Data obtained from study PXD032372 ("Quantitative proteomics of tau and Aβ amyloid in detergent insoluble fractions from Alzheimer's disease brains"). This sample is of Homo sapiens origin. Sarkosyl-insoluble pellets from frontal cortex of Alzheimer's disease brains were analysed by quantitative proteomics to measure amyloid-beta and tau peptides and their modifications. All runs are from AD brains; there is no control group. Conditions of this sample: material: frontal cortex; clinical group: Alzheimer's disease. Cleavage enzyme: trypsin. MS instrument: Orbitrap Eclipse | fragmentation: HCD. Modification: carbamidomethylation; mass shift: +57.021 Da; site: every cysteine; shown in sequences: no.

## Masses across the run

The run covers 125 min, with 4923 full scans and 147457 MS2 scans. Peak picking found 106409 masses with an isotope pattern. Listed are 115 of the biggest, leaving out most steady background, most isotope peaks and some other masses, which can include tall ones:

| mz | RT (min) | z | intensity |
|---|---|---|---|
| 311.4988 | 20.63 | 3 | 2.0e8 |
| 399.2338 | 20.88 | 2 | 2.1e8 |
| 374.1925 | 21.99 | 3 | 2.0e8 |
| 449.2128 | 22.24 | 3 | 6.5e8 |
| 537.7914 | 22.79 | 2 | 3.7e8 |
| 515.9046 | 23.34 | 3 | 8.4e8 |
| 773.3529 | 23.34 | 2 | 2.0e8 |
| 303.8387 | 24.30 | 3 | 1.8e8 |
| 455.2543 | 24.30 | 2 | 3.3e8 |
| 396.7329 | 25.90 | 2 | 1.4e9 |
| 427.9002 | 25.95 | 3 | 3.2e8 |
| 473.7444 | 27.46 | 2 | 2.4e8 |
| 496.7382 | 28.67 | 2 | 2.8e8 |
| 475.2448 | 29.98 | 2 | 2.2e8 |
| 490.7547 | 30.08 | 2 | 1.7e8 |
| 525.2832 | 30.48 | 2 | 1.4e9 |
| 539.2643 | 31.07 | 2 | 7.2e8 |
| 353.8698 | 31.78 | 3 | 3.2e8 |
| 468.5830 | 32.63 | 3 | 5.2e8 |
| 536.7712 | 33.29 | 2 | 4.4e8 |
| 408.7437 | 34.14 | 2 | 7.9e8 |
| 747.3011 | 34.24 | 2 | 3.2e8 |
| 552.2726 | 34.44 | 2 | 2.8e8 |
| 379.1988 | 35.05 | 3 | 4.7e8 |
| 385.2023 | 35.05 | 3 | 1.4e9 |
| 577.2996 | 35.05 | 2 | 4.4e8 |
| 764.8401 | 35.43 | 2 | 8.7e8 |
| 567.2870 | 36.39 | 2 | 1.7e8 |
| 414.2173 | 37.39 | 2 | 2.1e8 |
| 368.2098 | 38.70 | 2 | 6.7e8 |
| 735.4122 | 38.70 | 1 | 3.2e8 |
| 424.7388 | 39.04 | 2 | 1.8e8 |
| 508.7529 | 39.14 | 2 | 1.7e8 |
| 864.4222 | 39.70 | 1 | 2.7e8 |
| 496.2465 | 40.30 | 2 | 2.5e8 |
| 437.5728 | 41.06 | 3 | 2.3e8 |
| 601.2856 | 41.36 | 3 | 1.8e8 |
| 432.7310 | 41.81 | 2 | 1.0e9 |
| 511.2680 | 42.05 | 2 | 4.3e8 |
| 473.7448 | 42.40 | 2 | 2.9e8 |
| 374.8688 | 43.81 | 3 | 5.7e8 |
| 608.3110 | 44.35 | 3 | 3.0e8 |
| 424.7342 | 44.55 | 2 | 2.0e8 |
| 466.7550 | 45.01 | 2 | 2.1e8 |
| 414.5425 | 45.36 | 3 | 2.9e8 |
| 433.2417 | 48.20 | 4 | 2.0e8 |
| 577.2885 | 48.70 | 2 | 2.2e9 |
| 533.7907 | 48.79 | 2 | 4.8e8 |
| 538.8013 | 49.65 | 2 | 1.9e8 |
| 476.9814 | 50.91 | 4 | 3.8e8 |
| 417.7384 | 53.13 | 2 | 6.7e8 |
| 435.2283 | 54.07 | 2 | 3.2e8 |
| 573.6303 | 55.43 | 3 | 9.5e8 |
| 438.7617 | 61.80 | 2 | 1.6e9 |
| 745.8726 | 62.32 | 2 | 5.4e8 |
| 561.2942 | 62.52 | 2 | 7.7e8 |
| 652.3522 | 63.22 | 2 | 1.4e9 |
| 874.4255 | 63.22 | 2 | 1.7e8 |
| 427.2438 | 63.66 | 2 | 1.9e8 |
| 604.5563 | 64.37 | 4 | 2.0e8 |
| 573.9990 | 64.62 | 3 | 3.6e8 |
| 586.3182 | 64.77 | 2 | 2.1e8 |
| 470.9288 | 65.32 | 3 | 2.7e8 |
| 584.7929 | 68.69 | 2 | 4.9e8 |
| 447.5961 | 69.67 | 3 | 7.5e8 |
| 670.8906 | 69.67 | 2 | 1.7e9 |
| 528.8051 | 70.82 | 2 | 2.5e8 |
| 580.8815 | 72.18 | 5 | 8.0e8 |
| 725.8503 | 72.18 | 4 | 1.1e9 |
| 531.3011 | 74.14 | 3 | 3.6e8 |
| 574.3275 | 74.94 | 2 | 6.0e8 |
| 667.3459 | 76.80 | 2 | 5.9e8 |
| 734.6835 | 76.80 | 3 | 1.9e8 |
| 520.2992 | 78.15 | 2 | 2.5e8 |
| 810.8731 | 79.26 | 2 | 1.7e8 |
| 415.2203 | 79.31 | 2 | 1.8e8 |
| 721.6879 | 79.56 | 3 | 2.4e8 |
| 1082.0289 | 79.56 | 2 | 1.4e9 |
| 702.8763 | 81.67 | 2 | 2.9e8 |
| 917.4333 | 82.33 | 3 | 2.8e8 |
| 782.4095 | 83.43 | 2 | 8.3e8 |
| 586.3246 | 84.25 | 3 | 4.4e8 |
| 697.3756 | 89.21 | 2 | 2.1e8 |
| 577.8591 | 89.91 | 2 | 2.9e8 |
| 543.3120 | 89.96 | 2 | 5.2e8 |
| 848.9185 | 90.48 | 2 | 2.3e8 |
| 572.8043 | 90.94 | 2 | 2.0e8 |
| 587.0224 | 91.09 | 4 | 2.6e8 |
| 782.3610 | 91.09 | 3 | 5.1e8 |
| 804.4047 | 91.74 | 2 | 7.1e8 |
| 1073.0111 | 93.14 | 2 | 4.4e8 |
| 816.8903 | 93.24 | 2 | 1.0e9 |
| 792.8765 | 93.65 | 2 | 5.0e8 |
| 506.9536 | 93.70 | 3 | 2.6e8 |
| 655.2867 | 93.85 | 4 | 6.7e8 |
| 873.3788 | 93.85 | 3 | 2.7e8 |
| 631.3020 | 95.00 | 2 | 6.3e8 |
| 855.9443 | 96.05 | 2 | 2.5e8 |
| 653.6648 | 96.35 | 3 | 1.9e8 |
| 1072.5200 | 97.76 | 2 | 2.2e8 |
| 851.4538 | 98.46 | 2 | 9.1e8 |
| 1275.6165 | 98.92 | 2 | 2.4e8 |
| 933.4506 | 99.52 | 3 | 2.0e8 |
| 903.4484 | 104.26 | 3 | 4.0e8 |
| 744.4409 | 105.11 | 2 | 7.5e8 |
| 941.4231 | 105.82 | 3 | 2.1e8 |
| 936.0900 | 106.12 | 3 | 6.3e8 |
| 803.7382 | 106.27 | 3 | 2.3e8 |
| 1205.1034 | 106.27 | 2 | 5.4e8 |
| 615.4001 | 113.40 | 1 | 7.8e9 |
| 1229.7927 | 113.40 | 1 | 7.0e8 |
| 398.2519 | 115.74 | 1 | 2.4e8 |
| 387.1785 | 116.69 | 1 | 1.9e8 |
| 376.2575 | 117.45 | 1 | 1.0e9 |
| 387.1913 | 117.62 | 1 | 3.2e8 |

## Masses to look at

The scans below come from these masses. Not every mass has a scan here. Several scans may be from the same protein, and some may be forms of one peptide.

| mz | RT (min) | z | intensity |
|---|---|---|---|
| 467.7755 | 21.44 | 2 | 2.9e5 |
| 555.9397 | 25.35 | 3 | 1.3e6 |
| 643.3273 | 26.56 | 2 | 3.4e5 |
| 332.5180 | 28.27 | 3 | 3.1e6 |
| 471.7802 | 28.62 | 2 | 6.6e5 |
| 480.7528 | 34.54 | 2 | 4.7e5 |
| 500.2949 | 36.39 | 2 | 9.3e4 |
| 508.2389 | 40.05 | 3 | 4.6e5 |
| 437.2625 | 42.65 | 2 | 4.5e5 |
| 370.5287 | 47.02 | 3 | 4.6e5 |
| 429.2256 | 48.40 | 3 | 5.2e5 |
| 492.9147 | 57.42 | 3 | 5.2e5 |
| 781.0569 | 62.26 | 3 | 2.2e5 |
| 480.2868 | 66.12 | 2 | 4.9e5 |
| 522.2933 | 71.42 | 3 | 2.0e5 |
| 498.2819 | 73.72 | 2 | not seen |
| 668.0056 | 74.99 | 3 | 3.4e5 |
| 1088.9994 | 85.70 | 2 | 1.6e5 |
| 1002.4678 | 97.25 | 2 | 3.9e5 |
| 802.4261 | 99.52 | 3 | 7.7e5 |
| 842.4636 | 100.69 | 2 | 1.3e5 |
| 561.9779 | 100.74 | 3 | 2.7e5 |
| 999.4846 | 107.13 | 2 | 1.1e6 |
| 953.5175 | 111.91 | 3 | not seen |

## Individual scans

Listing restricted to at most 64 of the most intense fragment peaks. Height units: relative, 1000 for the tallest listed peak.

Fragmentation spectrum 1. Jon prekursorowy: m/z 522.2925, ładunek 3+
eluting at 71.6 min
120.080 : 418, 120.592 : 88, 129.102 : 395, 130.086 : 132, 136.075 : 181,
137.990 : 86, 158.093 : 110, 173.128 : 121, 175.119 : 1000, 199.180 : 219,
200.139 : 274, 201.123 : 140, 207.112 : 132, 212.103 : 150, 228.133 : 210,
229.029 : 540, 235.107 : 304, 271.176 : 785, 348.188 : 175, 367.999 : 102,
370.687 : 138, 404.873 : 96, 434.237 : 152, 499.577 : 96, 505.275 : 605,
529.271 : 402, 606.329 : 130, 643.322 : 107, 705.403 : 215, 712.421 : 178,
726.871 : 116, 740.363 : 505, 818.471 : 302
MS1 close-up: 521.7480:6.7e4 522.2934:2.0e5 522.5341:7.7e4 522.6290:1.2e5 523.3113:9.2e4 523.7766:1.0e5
Peak annotations: y1 +R = 175.119, y4 +PQE = 529.271, y6 +PN = 740.363, y6++ = 370.687, b6 = 712.421, y1-NH3 = 158.093
First choice: ELKIDIIPNPQER
Probability correct: 0.90

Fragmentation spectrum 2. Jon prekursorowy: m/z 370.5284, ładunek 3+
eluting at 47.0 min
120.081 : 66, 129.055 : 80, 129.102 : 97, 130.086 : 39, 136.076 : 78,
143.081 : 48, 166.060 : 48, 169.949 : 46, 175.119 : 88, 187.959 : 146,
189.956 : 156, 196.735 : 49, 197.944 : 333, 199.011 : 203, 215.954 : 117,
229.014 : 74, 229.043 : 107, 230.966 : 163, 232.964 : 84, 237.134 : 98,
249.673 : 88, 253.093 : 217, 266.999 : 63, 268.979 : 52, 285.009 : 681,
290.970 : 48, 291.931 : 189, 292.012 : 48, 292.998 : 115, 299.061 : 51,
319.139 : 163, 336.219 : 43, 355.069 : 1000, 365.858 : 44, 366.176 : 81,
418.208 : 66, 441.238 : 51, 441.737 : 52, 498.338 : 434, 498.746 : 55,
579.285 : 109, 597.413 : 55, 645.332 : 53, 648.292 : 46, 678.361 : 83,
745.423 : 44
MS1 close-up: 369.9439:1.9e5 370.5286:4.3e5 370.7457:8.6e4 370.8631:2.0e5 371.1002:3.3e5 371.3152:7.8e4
Peak annotations: y2 +HY = 319.139, y3 +V = 418.208, y5 +NI = 645.332, y8++ +DHV = 498.746, b3 +LDH = 366.176, b5 +VN = 579.285, imm(Y) = 136.076
First choice: LDHVNIVHY
Probability correct: 0.90

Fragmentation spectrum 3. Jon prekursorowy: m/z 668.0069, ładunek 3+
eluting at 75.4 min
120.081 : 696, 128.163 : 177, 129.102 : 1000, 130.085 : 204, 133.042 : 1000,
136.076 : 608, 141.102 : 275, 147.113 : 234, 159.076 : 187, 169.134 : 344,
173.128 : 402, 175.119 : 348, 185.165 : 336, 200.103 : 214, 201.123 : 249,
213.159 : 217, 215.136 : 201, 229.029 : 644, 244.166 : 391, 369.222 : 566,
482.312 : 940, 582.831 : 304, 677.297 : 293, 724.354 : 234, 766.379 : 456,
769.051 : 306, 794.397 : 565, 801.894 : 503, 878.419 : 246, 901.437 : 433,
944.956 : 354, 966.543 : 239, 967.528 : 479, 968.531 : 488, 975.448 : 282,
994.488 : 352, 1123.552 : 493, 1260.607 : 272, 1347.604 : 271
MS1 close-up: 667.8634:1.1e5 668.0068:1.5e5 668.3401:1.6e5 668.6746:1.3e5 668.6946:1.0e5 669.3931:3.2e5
Peak annotations: y1 +R = 175.119, y3 +PP = 369.222, y4 +L = 482.312, y8 = 994.488, y9 +E = 1123.552, y10 +H = 1260.607, y13++ +ALS = 766.379, y14++ +A = 801.894, y16++ +AQ = 901.437, y17++ +S = 944.956, b2 +LS = 201.123, a2 = 173.128, a3 = 244.166, internal SA = 159.076, internal AQ = 200.103, imm(F) = 120.081, imm(Y) = 136.076
First choice: LSAQAALSHEYFSDLPPR
Probability correct: 0.99

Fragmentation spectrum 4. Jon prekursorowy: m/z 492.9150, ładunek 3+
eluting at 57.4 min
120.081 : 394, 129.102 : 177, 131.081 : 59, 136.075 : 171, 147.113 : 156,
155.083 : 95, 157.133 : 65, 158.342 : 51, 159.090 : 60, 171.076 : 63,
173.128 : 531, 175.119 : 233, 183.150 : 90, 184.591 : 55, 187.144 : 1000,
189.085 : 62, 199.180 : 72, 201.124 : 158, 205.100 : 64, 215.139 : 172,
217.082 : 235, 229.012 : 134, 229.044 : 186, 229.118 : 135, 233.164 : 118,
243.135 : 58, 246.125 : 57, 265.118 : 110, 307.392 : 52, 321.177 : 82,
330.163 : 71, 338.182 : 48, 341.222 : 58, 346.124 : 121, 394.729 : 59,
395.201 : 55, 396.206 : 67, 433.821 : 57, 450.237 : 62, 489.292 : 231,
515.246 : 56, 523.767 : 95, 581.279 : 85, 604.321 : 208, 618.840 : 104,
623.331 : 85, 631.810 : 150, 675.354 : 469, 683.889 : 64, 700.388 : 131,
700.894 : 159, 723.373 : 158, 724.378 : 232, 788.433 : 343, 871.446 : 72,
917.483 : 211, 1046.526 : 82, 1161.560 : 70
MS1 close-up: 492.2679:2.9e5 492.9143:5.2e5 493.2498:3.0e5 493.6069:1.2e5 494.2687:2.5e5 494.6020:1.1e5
Peak annotations: y1 +R = 175.119, y3 +WK = 489.292, y4 +D = 604.321, y5 +A = 675.354, y5++ = 338.182, y6 +L = 788.433, y6++ = 394.729, y7 +E = 917.483, y8 +E = 1046.526, y8++ = 523.767, y9 +D = 1161.560, y9++ = 581.279, y10++ +T = 631.810, b2 +TL = 215.139, y7-H2O++ = 450.237, y8-NH3++ = 515.246, a2 = 187.144, internal TD-CO = 189.085, internal TD = 217.082, internal EL = 243.135, internal LTD = 330.163, internal TDE = 346.124, imm(W) = 159.090
First choice: TLTDEELADWKR
Probability correct: 0.99

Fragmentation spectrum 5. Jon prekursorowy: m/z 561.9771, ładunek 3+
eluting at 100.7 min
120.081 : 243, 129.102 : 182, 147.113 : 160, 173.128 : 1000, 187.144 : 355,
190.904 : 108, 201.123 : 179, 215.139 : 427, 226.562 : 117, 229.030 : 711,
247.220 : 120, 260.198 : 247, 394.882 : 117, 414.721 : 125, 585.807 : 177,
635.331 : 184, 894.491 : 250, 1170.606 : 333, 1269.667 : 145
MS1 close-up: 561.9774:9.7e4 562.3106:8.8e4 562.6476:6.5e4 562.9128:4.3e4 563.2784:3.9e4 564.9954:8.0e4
Peak annotations: y1 +K = 147.113, y2 +L = 260.198, y7 = 894.491, y9 +FE = 1170.606, y9++ = 585.807, y10 +V = 1269.667, y10++ = 635.331, b2 +SL = 201.123, y1-H2O = 129.102, a2 = 173.128, internal LT-CO = 187.144, internal LT = 215.139, imm(F) = 120.081
First choice: SLTLVFEYLDKDLK
Probability correct: 0.90

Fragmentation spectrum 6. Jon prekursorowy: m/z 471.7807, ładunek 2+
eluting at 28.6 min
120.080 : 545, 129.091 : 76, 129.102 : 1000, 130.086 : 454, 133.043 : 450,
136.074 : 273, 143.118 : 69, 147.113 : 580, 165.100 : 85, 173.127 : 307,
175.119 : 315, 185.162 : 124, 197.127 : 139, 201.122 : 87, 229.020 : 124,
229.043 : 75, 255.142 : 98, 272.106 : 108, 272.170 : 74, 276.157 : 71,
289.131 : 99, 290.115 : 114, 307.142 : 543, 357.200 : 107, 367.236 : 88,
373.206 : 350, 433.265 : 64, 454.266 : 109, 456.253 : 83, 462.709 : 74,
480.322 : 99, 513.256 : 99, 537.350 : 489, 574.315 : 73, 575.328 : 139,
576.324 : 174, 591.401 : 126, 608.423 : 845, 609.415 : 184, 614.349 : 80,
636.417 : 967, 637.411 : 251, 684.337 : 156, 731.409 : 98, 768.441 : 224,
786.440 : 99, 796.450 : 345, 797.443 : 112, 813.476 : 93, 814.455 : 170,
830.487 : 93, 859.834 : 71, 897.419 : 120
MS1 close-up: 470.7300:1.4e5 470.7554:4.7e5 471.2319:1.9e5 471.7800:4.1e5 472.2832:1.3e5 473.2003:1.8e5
Peak annotations: y1 +K = 147.113, y2 +C = 307.142, y5 +LGV = 576.324, y7 +PL = 786.440, b4 = 480.322, b5 +G = 537.350, b6 +V = 636.417, b7 +C = 796.450, y1-H2O = 129.102, y1-NH3 = 130.086, y2-H2O = 289.131, y2-NH3 = 290.115, a6 = 608.423, imm(C(cam)) = 133.043
First choice: RPLLGVCK
Probability correct: 0.99

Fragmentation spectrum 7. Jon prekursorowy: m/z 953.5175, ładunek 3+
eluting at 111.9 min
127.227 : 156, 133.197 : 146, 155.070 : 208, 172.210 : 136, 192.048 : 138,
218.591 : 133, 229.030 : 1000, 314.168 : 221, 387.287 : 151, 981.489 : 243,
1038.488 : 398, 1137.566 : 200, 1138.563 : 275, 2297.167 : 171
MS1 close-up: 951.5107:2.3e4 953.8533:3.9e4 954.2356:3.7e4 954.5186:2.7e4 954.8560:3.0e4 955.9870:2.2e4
Peak annotations: y8 = 981.489, y9 +G = 1038.488, y10 +V = 1137.566, b3 +EAL = 314.168, y10 13C = 1138.563
First choice: EALLADPVFGPILASLLVGPCALEYTK as its M+1 isotope
Probability correct: 0.60
Not ruled out: something else [0.40]

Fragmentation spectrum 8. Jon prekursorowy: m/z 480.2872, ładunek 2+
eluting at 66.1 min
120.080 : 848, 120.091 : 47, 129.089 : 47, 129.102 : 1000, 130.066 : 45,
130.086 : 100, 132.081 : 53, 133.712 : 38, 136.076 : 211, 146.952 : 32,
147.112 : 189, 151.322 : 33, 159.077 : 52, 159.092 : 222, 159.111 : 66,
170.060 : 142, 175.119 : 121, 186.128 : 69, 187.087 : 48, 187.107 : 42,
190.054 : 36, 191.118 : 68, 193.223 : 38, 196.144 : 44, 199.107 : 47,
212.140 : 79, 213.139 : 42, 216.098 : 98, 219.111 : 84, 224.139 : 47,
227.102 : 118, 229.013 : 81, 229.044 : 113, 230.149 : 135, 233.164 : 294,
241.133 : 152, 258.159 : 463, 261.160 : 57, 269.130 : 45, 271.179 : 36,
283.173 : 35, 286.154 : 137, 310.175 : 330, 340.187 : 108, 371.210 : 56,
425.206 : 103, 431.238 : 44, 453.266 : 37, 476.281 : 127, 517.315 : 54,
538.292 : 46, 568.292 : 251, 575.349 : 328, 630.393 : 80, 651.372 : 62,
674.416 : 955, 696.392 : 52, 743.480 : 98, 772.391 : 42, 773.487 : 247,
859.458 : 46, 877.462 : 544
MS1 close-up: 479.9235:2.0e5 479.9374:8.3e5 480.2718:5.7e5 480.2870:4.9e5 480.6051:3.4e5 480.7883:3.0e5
Peak annotations: y1 +R = 175.119, y4 +STL = 476.281, y5 +V = 575.349, y6 +V = 674.416, y7 +V = 773.487, b2 +WV = 286.154, y2-NH3 = 271.179, a2 = 258.159, imm(W) = 159.092
First choice: WVVVSTLR
Probability correct: 0.99

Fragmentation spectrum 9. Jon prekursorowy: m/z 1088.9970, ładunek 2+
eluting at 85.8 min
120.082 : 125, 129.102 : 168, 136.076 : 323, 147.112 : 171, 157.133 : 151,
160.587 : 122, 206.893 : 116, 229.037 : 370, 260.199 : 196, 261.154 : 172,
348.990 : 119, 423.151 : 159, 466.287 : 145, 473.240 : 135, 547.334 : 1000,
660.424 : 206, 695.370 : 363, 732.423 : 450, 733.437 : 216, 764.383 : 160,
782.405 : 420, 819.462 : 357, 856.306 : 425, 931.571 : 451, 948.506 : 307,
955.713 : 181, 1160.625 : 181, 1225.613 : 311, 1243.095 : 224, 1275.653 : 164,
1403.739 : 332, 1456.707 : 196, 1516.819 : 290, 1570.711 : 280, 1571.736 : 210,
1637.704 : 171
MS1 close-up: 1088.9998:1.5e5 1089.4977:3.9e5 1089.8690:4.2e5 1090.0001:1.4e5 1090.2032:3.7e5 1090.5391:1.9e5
Peak annotations: y1 +K = 147.112, y2 +L = 260.199, y6 = 732.423, y7 +S = 819.462, y8 +E = 948.506, y10 +NY = 1225.613, y13 +DTE = 1570.711, y1-H2O = 129.102, a2 = 157.133, internal DSGY = 423.151, internal PEFV = 473.240, imm(F) = 120.082, imm(Y) = 136.076
First choice: ALDSGYDTENYESPEFVLK
Probability correct: 0.90

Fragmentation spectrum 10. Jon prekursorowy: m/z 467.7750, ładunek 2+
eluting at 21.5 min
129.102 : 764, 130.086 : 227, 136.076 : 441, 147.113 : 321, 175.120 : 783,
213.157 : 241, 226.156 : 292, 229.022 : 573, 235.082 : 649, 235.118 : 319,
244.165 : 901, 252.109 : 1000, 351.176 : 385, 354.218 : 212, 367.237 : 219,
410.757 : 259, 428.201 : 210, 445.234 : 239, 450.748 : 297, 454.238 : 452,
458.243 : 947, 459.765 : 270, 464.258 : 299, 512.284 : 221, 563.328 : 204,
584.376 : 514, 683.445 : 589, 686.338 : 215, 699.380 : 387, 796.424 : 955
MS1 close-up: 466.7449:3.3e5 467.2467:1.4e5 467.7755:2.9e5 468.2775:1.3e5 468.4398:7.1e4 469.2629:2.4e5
Peak annotations: y1 +K = 147.113, y2 +P = 244.165, y5 +LVQ = 584.376, y6 +V = 683.445, y7++ +H = 410.757, b2 +NH = 252.109, b3 +V = 351.176, b4 +L = 464.258, b5 +V = 563.328, y1-H2O = 129.102, y1-NH3 = 130.086, y2-H2O = 226.156, b2-NH3 = 235.082
First choice: NHVLVQPK
Probability correct: 0.99

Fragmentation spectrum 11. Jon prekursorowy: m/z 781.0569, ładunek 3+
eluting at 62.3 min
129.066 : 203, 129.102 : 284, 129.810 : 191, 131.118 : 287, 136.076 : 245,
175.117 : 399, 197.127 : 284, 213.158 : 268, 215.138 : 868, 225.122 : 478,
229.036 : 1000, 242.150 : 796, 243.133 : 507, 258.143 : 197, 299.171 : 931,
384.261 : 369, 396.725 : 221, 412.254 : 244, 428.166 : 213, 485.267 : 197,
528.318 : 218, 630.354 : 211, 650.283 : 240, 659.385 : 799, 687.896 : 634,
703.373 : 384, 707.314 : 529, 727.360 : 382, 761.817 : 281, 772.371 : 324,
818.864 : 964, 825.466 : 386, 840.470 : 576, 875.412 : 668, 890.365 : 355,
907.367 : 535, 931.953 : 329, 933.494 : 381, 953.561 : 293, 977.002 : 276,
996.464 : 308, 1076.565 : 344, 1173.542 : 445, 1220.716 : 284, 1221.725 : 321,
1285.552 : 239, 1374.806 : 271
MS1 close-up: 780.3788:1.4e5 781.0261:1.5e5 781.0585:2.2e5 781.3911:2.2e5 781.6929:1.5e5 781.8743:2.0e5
Peak annotations: y1 +R = 175.117, y4 +PQK = 528.318, y8 = 840.470, y9 +L = 953.561, y12 +PGL = 1220.716, y13++ +P = 659.385, y14 +G = 1374.806, y14++ = 687.896, y16++ +FQ = 825.466, y18++ +SE = 933.494, y19++ +S = 977.002, internal LSG = 258.143, y12 13C = 1221.725
First choice: SEGNSSEFQGPPGLLSGPAPQKR as its M+1 isotope
Probability correct: 0.90

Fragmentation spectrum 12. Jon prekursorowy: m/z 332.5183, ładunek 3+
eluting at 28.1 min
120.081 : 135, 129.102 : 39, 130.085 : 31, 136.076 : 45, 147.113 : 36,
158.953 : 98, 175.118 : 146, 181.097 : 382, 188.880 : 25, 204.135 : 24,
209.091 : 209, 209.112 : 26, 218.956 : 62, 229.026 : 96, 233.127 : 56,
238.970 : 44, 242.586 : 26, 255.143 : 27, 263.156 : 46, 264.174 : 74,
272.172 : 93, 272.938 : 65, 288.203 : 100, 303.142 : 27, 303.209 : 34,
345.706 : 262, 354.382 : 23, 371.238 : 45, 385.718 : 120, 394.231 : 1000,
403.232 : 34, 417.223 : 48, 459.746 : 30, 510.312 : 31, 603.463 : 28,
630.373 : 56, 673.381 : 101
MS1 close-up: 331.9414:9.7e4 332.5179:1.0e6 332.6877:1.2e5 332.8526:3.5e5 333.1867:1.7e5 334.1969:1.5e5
Peak annotations: no assignments
First choice: no reliable match

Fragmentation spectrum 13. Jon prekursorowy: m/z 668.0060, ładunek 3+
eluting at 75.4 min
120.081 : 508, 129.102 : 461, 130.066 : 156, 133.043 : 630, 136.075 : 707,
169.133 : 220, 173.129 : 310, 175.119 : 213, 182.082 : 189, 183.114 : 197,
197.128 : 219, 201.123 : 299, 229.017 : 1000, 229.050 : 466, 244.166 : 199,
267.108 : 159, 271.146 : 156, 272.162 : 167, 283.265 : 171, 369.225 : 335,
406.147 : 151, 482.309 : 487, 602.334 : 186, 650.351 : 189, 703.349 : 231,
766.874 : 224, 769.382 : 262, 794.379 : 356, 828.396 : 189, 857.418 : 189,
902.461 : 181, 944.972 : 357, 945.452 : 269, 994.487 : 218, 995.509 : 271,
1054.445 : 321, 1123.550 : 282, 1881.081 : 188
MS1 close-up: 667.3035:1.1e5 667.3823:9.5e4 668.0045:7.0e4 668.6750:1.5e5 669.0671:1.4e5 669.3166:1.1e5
The same precursor as scan 3 and at about the same time. Recurring here: scan 3's b2, y1, y3, y4, y8, y9 and y17++.
Peak annotations: y1 +R = 175.119, y3 +PP = 369.225, y4 +L = 482.309, y8 = 994.487, y9 +E = 1123.550, y17++ = 944.972, b2 +LS = 201.123, b3 +A = 272.162, b13++ = 703.349, b2-H2O = 183.114, b16-NH3++ = 857.418, a2 = 173.129, a3 = 244.166, internal HE = 267.108, imm(F) = 120.081, imm(Y) = 136.075
First choice: LSAQAALSHEYFSDLPPR
Probability correct: 0.99

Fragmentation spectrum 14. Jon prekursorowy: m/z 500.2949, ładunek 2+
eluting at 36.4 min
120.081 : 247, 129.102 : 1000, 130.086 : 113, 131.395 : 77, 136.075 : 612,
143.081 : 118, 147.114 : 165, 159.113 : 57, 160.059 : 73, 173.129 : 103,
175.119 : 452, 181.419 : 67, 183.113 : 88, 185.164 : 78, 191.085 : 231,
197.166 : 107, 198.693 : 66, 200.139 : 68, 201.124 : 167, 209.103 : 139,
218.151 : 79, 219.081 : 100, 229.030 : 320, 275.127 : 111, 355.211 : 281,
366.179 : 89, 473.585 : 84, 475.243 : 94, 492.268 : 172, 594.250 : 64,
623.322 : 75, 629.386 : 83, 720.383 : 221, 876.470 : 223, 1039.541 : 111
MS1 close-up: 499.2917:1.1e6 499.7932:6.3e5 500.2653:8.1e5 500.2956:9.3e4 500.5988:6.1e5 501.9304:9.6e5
Peak annotations: no assignments
First choice: unknown

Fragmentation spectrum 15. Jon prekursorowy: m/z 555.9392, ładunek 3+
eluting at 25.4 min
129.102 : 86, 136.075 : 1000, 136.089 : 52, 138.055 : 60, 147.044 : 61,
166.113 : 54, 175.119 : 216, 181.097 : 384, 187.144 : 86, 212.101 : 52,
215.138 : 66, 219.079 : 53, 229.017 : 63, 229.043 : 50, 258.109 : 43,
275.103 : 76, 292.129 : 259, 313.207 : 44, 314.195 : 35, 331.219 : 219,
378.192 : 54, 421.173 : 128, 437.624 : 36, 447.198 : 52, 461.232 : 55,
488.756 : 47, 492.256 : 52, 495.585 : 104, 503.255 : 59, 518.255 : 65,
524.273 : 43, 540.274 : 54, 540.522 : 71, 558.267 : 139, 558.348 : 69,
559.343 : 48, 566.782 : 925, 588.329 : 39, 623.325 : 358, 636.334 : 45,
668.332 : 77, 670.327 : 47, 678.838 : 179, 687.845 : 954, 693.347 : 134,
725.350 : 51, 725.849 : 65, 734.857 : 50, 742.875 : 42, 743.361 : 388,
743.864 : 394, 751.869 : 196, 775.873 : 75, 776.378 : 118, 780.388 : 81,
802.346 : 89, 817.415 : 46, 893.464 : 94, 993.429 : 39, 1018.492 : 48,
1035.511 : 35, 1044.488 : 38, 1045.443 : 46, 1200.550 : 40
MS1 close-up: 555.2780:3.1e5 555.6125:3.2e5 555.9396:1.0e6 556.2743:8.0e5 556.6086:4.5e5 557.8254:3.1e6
Peak annotations: y1 +R = 175.119, y2 +R = 331.219, y2++ = 166.113, y8++ = 461.232, y9 +N = 1035.511, y9++ = 518.255, y10++ +P = 566.782, y11++ +L = 623.325, y12++ +E = 687.845, y13++ +Q = 751.869, b2 +YQ = 292.129, b3 +E = 421.173, y2-H2O = 313.207, y2-NH3 = 314.195, y10-NH3++ = 558.267, y12-H2O++ = 678.838, y13-H2O++ = 742.875, y13-NH3++ = 743.361, b2-NH3 = 275.103, internal PN = 212.101, internal QE = 258.109, internal PPHD = 447.198, imm(Y) = 136.075, y13-NH3++ 13C = 743.864
First choice: YQELPNSGPPHDRR
Probability correct: 0.99

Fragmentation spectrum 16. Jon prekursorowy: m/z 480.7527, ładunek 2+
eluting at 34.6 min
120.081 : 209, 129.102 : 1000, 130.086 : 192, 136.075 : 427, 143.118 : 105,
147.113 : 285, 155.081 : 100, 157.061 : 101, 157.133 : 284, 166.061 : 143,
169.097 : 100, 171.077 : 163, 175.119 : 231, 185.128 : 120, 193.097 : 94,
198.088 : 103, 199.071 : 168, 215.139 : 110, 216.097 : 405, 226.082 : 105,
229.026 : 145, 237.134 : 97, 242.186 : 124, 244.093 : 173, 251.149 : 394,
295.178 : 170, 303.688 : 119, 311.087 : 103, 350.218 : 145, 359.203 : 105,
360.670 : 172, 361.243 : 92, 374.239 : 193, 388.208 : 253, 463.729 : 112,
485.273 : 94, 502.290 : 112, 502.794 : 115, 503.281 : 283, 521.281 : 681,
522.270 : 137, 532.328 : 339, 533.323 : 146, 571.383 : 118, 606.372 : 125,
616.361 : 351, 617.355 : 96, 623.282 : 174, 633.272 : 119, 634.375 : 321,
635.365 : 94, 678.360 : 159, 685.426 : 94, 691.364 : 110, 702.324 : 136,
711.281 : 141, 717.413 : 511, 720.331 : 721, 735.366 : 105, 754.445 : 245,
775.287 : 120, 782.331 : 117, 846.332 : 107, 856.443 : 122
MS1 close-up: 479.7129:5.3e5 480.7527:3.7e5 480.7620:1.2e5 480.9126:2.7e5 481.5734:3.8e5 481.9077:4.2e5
Peak annotations: y1 +K = 147.113, y3 +NL = 374.239, y4 +E = 503.281, y5 +L = 616.361, y6 +T = 717.413, b2 +NE = 244.093, y1-H2O = 129.102, y1-NH3 = 130.086, y2-H2O = 242.186, y4-H2O = 485.273, b2-H2O = 226.082, a2 = 216.097
First choice: NETLENLK
Probability correct: 0.99
Probably mixed in: LHVGNISPTCTNK/3 at m/z 480.91, with b2 = 251.149, b3 = 350.218, b5 = 521.281, y5 = 623.282, y6 = 720.331

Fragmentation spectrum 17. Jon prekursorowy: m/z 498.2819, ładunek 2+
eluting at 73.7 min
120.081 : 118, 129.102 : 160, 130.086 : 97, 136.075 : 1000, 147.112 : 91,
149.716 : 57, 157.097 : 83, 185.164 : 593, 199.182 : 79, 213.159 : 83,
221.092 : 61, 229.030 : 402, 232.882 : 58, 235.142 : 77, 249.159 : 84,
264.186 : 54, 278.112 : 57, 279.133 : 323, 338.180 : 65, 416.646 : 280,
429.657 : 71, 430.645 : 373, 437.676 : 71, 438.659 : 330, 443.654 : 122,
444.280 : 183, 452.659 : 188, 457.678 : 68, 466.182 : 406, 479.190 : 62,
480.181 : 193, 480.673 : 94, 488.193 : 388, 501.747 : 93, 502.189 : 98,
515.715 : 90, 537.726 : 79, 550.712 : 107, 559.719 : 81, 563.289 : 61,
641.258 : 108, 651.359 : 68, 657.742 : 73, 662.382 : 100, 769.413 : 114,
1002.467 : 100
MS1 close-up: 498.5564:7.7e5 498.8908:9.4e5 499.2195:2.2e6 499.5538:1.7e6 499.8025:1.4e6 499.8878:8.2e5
Peak annotations: y1 +K = 147.112, y4 +PLS = 444.280, y6 +FA = 662.382, b2 +YG = 221.092, y1-H2O = 129.102, y1-NH3 = 130.086, y5-H2O++ = 249.159, imm(F) = 120.081, imm(Y) = 136.075
First choice: YGIFAPLSK
Probability correct: 0.70
Not ruled out: something else [0.30]

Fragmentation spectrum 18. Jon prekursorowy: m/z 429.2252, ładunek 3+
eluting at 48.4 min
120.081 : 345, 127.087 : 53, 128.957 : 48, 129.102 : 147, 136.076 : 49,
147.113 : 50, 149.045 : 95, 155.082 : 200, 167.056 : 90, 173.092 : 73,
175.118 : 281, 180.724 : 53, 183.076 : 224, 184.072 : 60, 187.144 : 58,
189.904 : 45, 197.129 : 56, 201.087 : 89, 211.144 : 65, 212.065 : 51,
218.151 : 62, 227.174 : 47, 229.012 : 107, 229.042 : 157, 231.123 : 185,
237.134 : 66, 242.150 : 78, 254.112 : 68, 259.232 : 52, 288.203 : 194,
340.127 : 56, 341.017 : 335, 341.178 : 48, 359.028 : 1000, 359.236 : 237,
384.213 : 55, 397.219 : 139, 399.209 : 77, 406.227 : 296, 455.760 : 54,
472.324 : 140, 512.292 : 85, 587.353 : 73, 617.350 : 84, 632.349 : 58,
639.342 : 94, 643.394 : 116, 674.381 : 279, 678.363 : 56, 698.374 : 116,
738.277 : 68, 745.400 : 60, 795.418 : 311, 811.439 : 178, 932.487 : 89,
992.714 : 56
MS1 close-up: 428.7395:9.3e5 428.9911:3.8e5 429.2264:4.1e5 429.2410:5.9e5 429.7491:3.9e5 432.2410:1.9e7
Peak annotations: y1 +R = 175.118, y2 +L = 288.203, y3 +A = 359.236, y4 +L = 472.324, y5 +D = 587.353, y6 +S = 674.381, y7 +H = 811.439, y7++ = 406.227, y8++ +V = 455.760, y7-H2O++ = 397.219, b2-NH3 = 212.065, internal HSD = 340.127, imm(F) = 120.081
First choice: NNFVHSDLALR
Probability correct: 0.99

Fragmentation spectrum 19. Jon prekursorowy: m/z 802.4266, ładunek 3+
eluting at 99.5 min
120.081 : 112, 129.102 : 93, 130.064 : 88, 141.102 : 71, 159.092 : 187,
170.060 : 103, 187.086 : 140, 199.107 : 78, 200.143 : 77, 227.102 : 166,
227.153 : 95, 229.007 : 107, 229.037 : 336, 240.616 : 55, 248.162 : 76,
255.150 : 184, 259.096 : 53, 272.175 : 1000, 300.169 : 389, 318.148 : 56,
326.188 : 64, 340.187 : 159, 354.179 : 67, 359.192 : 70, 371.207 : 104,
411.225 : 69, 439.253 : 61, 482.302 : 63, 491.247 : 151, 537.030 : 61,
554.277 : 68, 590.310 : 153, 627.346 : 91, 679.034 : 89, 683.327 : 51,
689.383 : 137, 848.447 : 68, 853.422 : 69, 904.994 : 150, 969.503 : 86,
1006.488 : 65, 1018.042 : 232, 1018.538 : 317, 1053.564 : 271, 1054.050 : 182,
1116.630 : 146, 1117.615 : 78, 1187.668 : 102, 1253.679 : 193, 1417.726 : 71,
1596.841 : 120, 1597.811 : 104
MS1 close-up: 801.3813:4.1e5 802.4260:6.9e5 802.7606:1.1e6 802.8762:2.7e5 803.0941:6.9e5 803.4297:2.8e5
Peak annotations: y2 +TK = 248.162, y4 +DQ = 491.247, y5 +V = 590.310, y6 +V = 689.383, y10 = 1116.630, y11 +H = 1253.679, y11++ = 627.346, y14 +DEV = 1596.841, y15++ +V = 848.447, y16++ +L = 904.994, y17++ +E = 969.503, y18++ +P = 1018.042, y19++ +A = 1053.564, b2 +WI = 300.169, b3 +A = 371.207, y1-H2O = 129.102, y3-NH3 = 359.192, a2 = 272.175, internal PE-CO = 199.107, internal PE = 227.102, internal PEL = 340.187, internal IAPE = 411.225, internal PELV = 439.253, internal PELVDE = 683.327, imm(W) = 159.092, y18++ 13C = 1018.538
First choice: WIAPELVDEVHSNLLVVDQTK
Probability correct: 0.99

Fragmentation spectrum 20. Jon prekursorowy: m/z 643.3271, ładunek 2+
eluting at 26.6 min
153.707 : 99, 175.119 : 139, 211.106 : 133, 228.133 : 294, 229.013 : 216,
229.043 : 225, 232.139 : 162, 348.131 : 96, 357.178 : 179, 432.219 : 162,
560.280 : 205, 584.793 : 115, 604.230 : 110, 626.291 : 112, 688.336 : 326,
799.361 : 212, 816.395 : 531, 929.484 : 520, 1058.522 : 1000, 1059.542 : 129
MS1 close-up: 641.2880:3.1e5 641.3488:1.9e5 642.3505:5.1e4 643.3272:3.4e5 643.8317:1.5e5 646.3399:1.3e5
Peak annotations: y1 +R = 175.119, y2 +G = 232.139, y4 +AE = 432.219, y5 +Q = 560.280, y6 +Q = 688.336, y7 +Q = 816.395, y8 +L = 929.484, y9 +E = 1058.522, b2 +VQ = 228.133, b3 +E = 357.178, y7-NH3 = 799.361, y10-H2O++ = 584.793, b2-NH3 = 211.106
First choice: VQELQQQAEGR
Probability correct: 0.99

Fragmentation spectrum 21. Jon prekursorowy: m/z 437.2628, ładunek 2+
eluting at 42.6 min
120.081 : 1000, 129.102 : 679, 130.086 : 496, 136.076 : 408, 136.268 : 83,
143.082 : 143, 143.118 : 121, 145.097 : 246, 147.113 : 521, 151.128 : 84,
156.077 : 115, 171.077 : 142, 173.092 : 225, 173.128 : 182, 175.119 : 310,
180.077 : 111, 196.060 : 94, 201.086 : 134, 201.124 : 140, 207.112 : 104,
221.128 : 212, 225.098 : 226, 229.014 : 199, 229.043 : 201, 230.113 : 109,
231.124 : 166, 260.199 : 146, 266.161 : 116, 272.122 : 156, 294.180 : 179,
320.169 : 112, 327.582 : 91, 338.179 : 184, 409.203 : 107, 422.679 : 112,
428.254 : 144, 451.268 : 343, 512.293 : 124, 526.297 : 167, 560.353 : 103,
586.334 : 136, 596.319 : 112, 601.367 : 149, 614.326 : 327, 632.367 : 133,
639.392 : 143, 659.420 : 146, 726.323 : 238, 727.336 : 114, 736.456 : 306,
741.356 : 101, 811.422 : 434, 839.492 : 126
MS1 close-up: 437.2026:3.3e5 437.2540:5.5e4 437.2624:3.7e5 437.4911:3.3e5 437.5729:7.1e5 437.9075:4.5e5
Peak annotations: y1 +K = 147.113, y2 +L = 260.199, y6 = 736.456, b2 +HS = 225.098, b3 +L = 338.179, b4 +L = 451.268, b5 +Y = 614.326, y1-H2O = 129.102, y1-NH3 = 130.086, b3-H2O = 320.169, b5-H2O = 596.319, a5 = 586.334, precursor-H2O++ = 428.254, imm(Y) = 136.076
First choice: HSLLYLK
Probability correct: 0.99

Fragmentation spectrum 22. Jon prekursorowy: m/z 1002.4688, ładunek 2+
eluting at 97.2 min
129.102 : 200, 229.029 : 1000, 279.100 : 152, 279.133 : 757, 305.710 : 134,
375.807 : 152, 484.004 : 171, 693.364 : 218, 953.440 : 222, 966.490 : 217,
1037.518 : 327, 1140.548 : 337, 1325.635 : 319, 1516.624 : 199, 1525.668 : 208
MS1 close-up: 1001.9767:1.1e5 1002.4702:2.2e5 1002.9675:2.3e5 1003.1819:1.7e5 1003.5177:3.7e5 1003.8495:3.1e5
Peak annotations: y2 +PY = 279.133, b6 = 693.364, b8 +CL = 966.490, b9 +A = 1037.518, b13 = 1525.668
First choice: HSNLLQCLAQCAEVTPY
Probability correct: 0.90

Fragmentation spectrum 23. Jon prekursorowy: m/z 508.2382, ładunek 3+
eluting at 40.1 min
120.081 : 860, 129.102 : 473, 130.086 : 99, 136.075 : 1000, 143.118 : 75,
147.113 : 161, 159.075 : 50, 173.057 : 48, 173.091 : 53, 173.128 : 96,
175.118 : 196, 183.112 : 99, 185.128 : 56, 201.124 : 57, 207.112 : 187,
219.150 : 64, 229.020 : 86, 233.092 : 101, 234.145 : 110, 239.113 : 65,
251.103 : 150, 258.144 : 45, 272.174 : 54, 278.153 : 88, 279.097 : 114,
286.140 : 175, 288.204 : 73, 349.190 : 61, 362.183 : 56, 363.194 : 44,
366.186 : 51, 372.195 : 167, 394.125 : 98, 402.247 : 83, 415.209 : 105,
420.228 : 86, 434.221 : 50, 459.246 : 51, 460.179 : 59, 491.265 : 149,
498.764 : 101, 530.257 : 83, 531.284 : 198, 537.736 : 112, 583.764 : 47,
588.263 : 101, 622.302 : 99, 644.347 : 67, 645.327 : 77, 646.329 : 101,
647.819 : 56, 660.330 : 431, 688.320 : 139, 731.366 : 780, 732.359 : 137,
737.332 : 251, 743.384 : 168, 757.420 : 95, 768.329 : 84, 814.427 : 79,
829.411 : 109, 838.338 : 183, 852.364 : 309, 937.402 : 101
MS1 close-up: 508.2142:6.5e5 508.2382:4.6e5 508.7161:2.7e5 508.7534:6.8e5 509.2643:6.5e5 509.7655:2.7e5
Peak annotations: y1 +K = 147.113, y2 +S = 234.145, y3 +E = 363.194, y4 +A = 434.221, y8 = 838.338, y9 +V = 937.402, y10++ +H = 537.736, y11++ +T = 588.263, y13++ +SI = 688.320, y1-H2O = 129.102, y1-NH3 = 130.086, y3-H2O++ = 173.091, a2 = 207.112, imm(F) = 120.081
First choice: FSITHVSDSDAESK
Probability correct: 0.99
Probably mixed in: YDDMAAAMK/2 at m/z 508.21, with y2 = 278.153, b2 = 279.097, y3 = 349.190, b3 = 394.125, y4 = 420.228, y5 = 491.265, y6 = 622.302, y7 = 737.332, y8 = 852.364

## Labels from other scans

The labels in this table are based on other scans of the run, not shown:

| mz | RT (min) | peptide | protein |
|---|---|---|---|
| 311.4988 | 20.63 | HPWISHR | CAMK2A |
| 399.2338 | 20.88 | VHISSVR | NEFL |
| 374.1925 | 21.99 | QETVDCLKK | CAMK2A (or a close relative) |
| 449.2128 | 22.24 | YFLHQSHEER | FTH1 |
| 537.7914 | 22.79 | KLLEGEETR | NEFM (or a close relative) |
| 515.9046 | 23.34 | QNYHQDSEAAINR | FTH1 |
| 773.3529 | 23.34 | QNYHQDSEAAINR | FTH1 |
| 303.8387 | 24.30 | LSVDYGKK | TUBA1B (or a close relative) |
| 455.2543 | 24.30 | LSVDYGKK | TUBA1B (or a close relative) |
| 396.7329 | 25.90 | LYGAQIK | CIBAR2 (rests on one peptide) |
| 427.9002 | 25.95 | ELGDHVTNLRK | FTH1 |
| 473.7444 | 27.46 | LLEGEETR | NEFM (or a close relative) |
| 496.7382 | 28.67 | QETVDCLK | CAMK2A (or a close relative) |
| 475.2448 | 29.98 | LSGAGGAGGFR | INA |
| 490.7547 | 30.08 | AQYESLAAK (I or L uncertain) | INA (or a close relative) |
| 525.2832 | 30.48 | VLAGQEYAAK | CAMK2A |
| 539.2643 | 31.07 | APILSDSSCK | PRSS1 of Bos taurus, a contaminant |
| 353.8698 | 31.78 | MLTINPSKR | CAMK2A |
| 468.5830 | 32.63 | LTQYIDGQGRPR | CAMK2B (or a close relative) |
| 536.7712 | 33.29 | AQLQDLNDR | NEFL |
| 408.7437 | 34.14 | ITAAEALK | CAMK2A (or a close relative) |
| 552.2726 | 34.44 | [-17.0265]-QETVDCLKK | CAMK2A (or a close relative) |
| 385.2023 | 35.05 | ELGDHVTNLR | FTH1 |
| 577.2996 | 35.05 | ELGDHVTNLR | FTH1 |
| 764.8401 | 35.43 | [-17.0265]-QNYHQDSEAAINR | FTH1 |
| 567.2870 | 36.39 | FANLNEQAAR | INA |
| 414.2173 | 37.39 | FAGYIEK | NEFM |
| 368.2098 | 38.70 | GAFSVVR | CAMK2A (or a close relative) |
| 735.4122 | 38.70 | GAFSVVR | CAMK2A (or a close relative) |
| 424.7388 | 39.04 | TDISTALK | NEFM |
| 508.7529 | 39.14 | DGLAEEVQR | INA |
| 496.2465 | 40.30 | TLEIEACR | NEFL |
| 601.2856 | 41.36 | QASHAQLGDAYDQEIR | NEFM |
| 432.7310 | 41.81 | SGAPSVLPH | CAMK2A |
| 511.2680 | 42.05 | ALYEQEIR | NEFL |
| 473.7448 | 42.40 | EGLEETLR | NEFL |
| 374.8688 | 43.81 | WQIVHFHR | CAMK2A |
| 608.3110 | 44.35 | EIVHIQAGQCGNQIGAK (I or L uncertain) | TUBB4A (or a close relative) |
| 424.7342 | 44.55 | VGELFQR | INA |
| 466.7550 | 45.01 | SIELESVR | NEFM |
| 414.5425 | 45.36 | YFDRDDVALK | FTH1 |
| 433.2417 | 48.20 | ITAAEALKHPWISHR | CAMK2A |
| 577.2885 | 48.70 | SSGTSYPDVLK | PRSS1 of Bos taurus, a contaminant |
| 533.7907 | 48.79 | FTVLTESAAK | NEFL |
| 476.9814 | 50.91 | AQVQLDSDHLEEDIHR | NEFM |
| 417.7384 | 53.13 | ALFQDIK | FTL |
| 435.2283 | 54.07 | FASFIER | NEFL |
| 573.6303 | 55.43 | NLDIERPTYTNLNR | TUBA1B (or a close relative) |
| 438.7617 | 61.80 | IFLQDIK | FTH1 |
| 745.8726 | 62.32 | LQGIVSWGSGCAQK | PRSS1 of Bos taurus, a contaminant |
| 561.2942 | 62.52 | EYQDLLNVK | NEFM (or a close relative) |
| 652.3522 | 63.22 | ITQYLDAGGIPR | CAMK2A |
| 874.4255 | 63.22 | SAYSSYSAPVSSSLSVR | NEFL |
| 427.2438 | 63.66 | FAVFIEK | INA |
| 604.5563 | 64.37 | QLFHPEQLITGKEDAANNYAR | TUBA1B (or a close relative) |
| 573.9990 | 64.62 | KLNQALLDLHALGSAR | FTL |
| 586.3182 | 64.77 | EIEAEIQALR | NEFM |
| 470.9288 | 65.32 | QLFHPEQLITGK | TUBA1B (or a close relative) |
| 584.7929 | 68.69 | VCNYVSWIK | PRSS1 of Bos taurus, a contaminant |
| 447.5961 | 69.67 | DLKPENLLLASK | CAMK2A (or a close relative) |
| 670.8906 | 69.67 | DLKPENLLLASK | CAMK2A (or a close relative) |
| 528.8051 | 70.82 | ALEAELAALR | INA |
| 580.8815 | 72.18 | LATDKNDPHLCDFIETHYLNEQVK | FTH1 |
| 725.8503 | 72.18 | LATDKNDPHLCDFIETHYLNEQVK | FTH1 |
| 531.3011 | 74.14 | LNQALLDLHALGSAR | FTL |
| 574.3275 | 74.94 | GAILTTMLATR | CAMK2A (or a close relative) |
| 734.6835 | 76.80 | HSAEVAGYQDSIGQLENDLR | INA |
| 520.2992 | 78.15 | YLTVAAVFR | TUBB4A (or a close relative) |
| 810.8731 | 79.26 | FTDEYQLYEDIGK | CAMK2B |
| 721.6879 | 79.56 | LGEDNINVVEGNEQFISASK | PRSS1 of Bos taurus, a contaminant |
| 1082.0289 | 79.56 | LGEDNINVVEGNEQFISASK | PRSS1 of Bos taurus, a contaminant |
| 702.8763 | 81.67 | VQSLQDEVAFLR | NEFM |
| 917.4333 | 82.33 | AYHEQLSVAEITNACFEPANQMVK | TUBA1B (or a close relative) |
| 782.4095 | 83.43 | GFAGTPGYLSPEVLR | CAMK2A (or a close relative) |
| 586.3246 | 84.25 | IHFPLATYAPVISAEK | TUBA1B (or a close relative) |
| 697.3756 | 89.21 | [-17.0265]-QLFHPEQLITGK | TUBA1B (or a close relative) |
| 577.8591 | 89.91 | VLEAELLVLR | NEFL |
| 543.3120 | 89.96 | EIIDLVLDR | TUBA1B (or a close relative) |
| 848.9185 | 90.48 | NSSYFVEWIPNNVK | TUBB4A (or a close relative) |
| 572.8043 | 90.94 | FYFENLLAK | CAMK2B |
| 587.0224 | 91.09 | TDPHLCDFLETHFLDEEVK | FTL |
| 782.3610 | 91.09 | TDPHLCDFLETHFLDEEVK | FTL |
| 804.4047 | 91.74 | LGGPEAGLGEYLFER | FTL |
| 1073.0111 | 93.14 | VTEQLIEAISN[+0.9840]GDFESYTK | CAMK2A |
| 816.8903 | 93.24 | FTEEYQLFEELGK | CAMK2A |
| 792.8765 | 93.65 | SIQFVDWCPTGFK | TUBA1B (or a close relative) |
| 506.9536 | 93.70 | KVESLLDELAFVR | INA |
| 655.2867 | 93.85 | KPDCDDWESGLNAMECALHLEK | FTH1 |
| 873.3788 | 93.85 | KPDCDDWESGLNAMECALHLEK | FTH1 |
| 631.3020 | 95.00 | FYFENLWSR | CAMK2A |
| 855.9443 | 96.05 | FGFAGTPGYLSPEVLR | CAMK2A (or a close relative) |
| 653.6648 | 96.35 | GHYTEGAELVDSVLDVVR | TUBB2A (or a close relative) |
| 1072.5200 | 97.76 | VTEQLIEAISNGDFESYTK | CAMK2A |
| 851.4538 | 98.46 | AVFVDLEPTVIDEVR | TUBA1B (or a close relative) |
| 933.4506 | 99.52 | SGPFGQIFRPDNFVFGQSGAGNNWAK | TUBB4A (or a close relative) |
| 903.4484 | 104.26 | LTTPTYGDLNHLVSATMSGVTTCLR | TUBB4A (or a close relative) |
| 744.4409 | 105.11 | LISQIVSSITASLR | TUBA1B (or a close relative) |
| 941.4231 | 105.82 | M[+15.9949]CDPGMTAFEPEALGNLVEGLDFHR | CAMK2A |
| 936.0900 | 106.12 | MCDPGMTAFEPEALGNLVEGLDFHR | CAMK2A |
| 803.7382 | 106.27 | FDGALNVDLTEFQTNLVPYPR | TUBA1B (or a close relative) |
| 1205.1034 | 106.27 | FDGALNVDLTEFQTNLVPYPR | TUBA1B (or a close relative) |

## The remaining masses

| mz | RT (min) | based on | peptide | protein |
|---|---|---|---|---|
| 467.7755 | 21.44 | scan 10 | NHVLVQPK | SGSM2 |
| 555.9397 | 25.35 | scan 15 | YQELPNSGPPHDRR | EIF2AK2 |
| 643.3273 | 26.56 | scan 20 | VQELQQQAEGR | SGSM2 |
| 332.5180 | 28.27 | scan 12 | no label | - |
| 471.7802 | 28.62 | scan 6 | RPLLGVCK | BCAS3 |
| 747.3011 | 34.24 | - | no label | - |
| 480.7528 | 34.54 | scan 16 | NETLENLK | PLCL2 |
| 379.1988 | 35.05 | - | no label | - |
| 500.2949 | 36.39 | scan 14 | no label | - |
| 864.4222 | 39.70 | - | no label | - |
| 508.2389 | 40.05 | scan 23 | FSITHVSDSDAESK | AATK |
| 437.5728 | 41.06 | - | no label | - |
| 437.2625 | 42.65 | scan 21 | HSLLYLK | AATK |
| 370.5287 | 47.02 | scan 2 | LDHVNIVHY | EIF2AK2 |
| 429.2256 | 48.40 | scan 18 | NNFVHSDLALR | AATK |
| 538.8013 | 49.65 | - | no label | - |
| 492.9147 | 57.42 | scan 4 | TLTDEELADWKR | STAT3 |
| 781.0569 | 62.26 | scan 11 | SEGNSSEFQGPPGLLSGPAPQKR as its M+1 isotope | AATK |
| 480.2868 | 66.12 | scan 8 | WVVVSTLR | BCAS3 |
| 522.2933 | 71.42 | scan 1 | ELKIDIIPNPQER | HSP90AB1 (or a close relative) |
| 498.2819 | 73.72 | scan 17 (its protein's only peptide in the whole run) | YGIFAPLSK (uncertain) | CLIP4, if the peptide is right (rests on one peptide) |
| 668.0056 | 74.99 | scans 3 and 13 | LSAQAALSHEYFSDLPPR | CDK14 |
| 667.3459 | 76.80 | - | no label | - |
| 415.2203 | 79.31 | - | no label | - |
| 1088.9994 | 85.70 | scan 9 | ALDSGYDTENYESPEFVLK | AATK |
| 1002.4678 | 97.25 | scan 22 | HSNLLQCLAQCAEVTPY | AATK |
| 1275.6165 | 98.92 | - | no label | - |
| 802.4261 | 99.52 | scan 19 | WIAPELVDEVHSNLLVVDQTK | AATK |
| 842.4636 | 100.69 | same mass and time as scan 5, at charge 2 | SLTLVFEYLDKDLK | CDK17 (or a close relative) |
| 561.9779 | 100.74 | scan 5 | SLTLVFEYLDKDLK | CDK17 (or a close relative) |
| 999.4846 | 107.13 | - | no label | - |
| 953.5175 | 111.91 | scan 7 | EALLADPVFGPILASLLVGPCALEYTK as its M+1 isotope (uncertain) | SGSM2, if the peptide is right |
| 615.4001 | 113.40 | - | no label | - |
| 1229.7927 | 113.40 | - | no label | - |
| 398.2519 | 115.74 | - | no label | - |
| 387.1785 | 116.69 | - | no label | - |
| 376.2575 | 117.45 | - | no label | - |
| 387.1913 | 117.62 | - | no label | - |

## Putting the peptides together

- Scans 2 and 15: 2 peptides of Interferon-induced, double-stranded RNA-activated protein kinase (EIF2AK2, P19525). These scans cover residues 27-40 and 315-323 of its 551 residues.
- Scans 6 and 8: 2 peptides of BCAS3 microtubule associated cell migration factor (BCAS3, Q9H6U6). These scans cover residues 146-153 and 419-426 of its 928 residues.
- Scans 9, 11, 18, 19, 21, 22 and 23: 7 peptides of Serine/threonine-protein kinase LMTK1 (AATK, Q6ZMQ8). These scans cover residues 123-129, 182-198, 247-257, 296-316, 934-952, 1110-1132 and 1347-1360 of its 1374 residues.
- Scans 10 and 20: 2 peptides of Small G protein signaling modulator 2 (SGSM2, O43147). These scans cover residues 89-99 and 263-270 of its 1006 residues. Scan 7 may belong here too.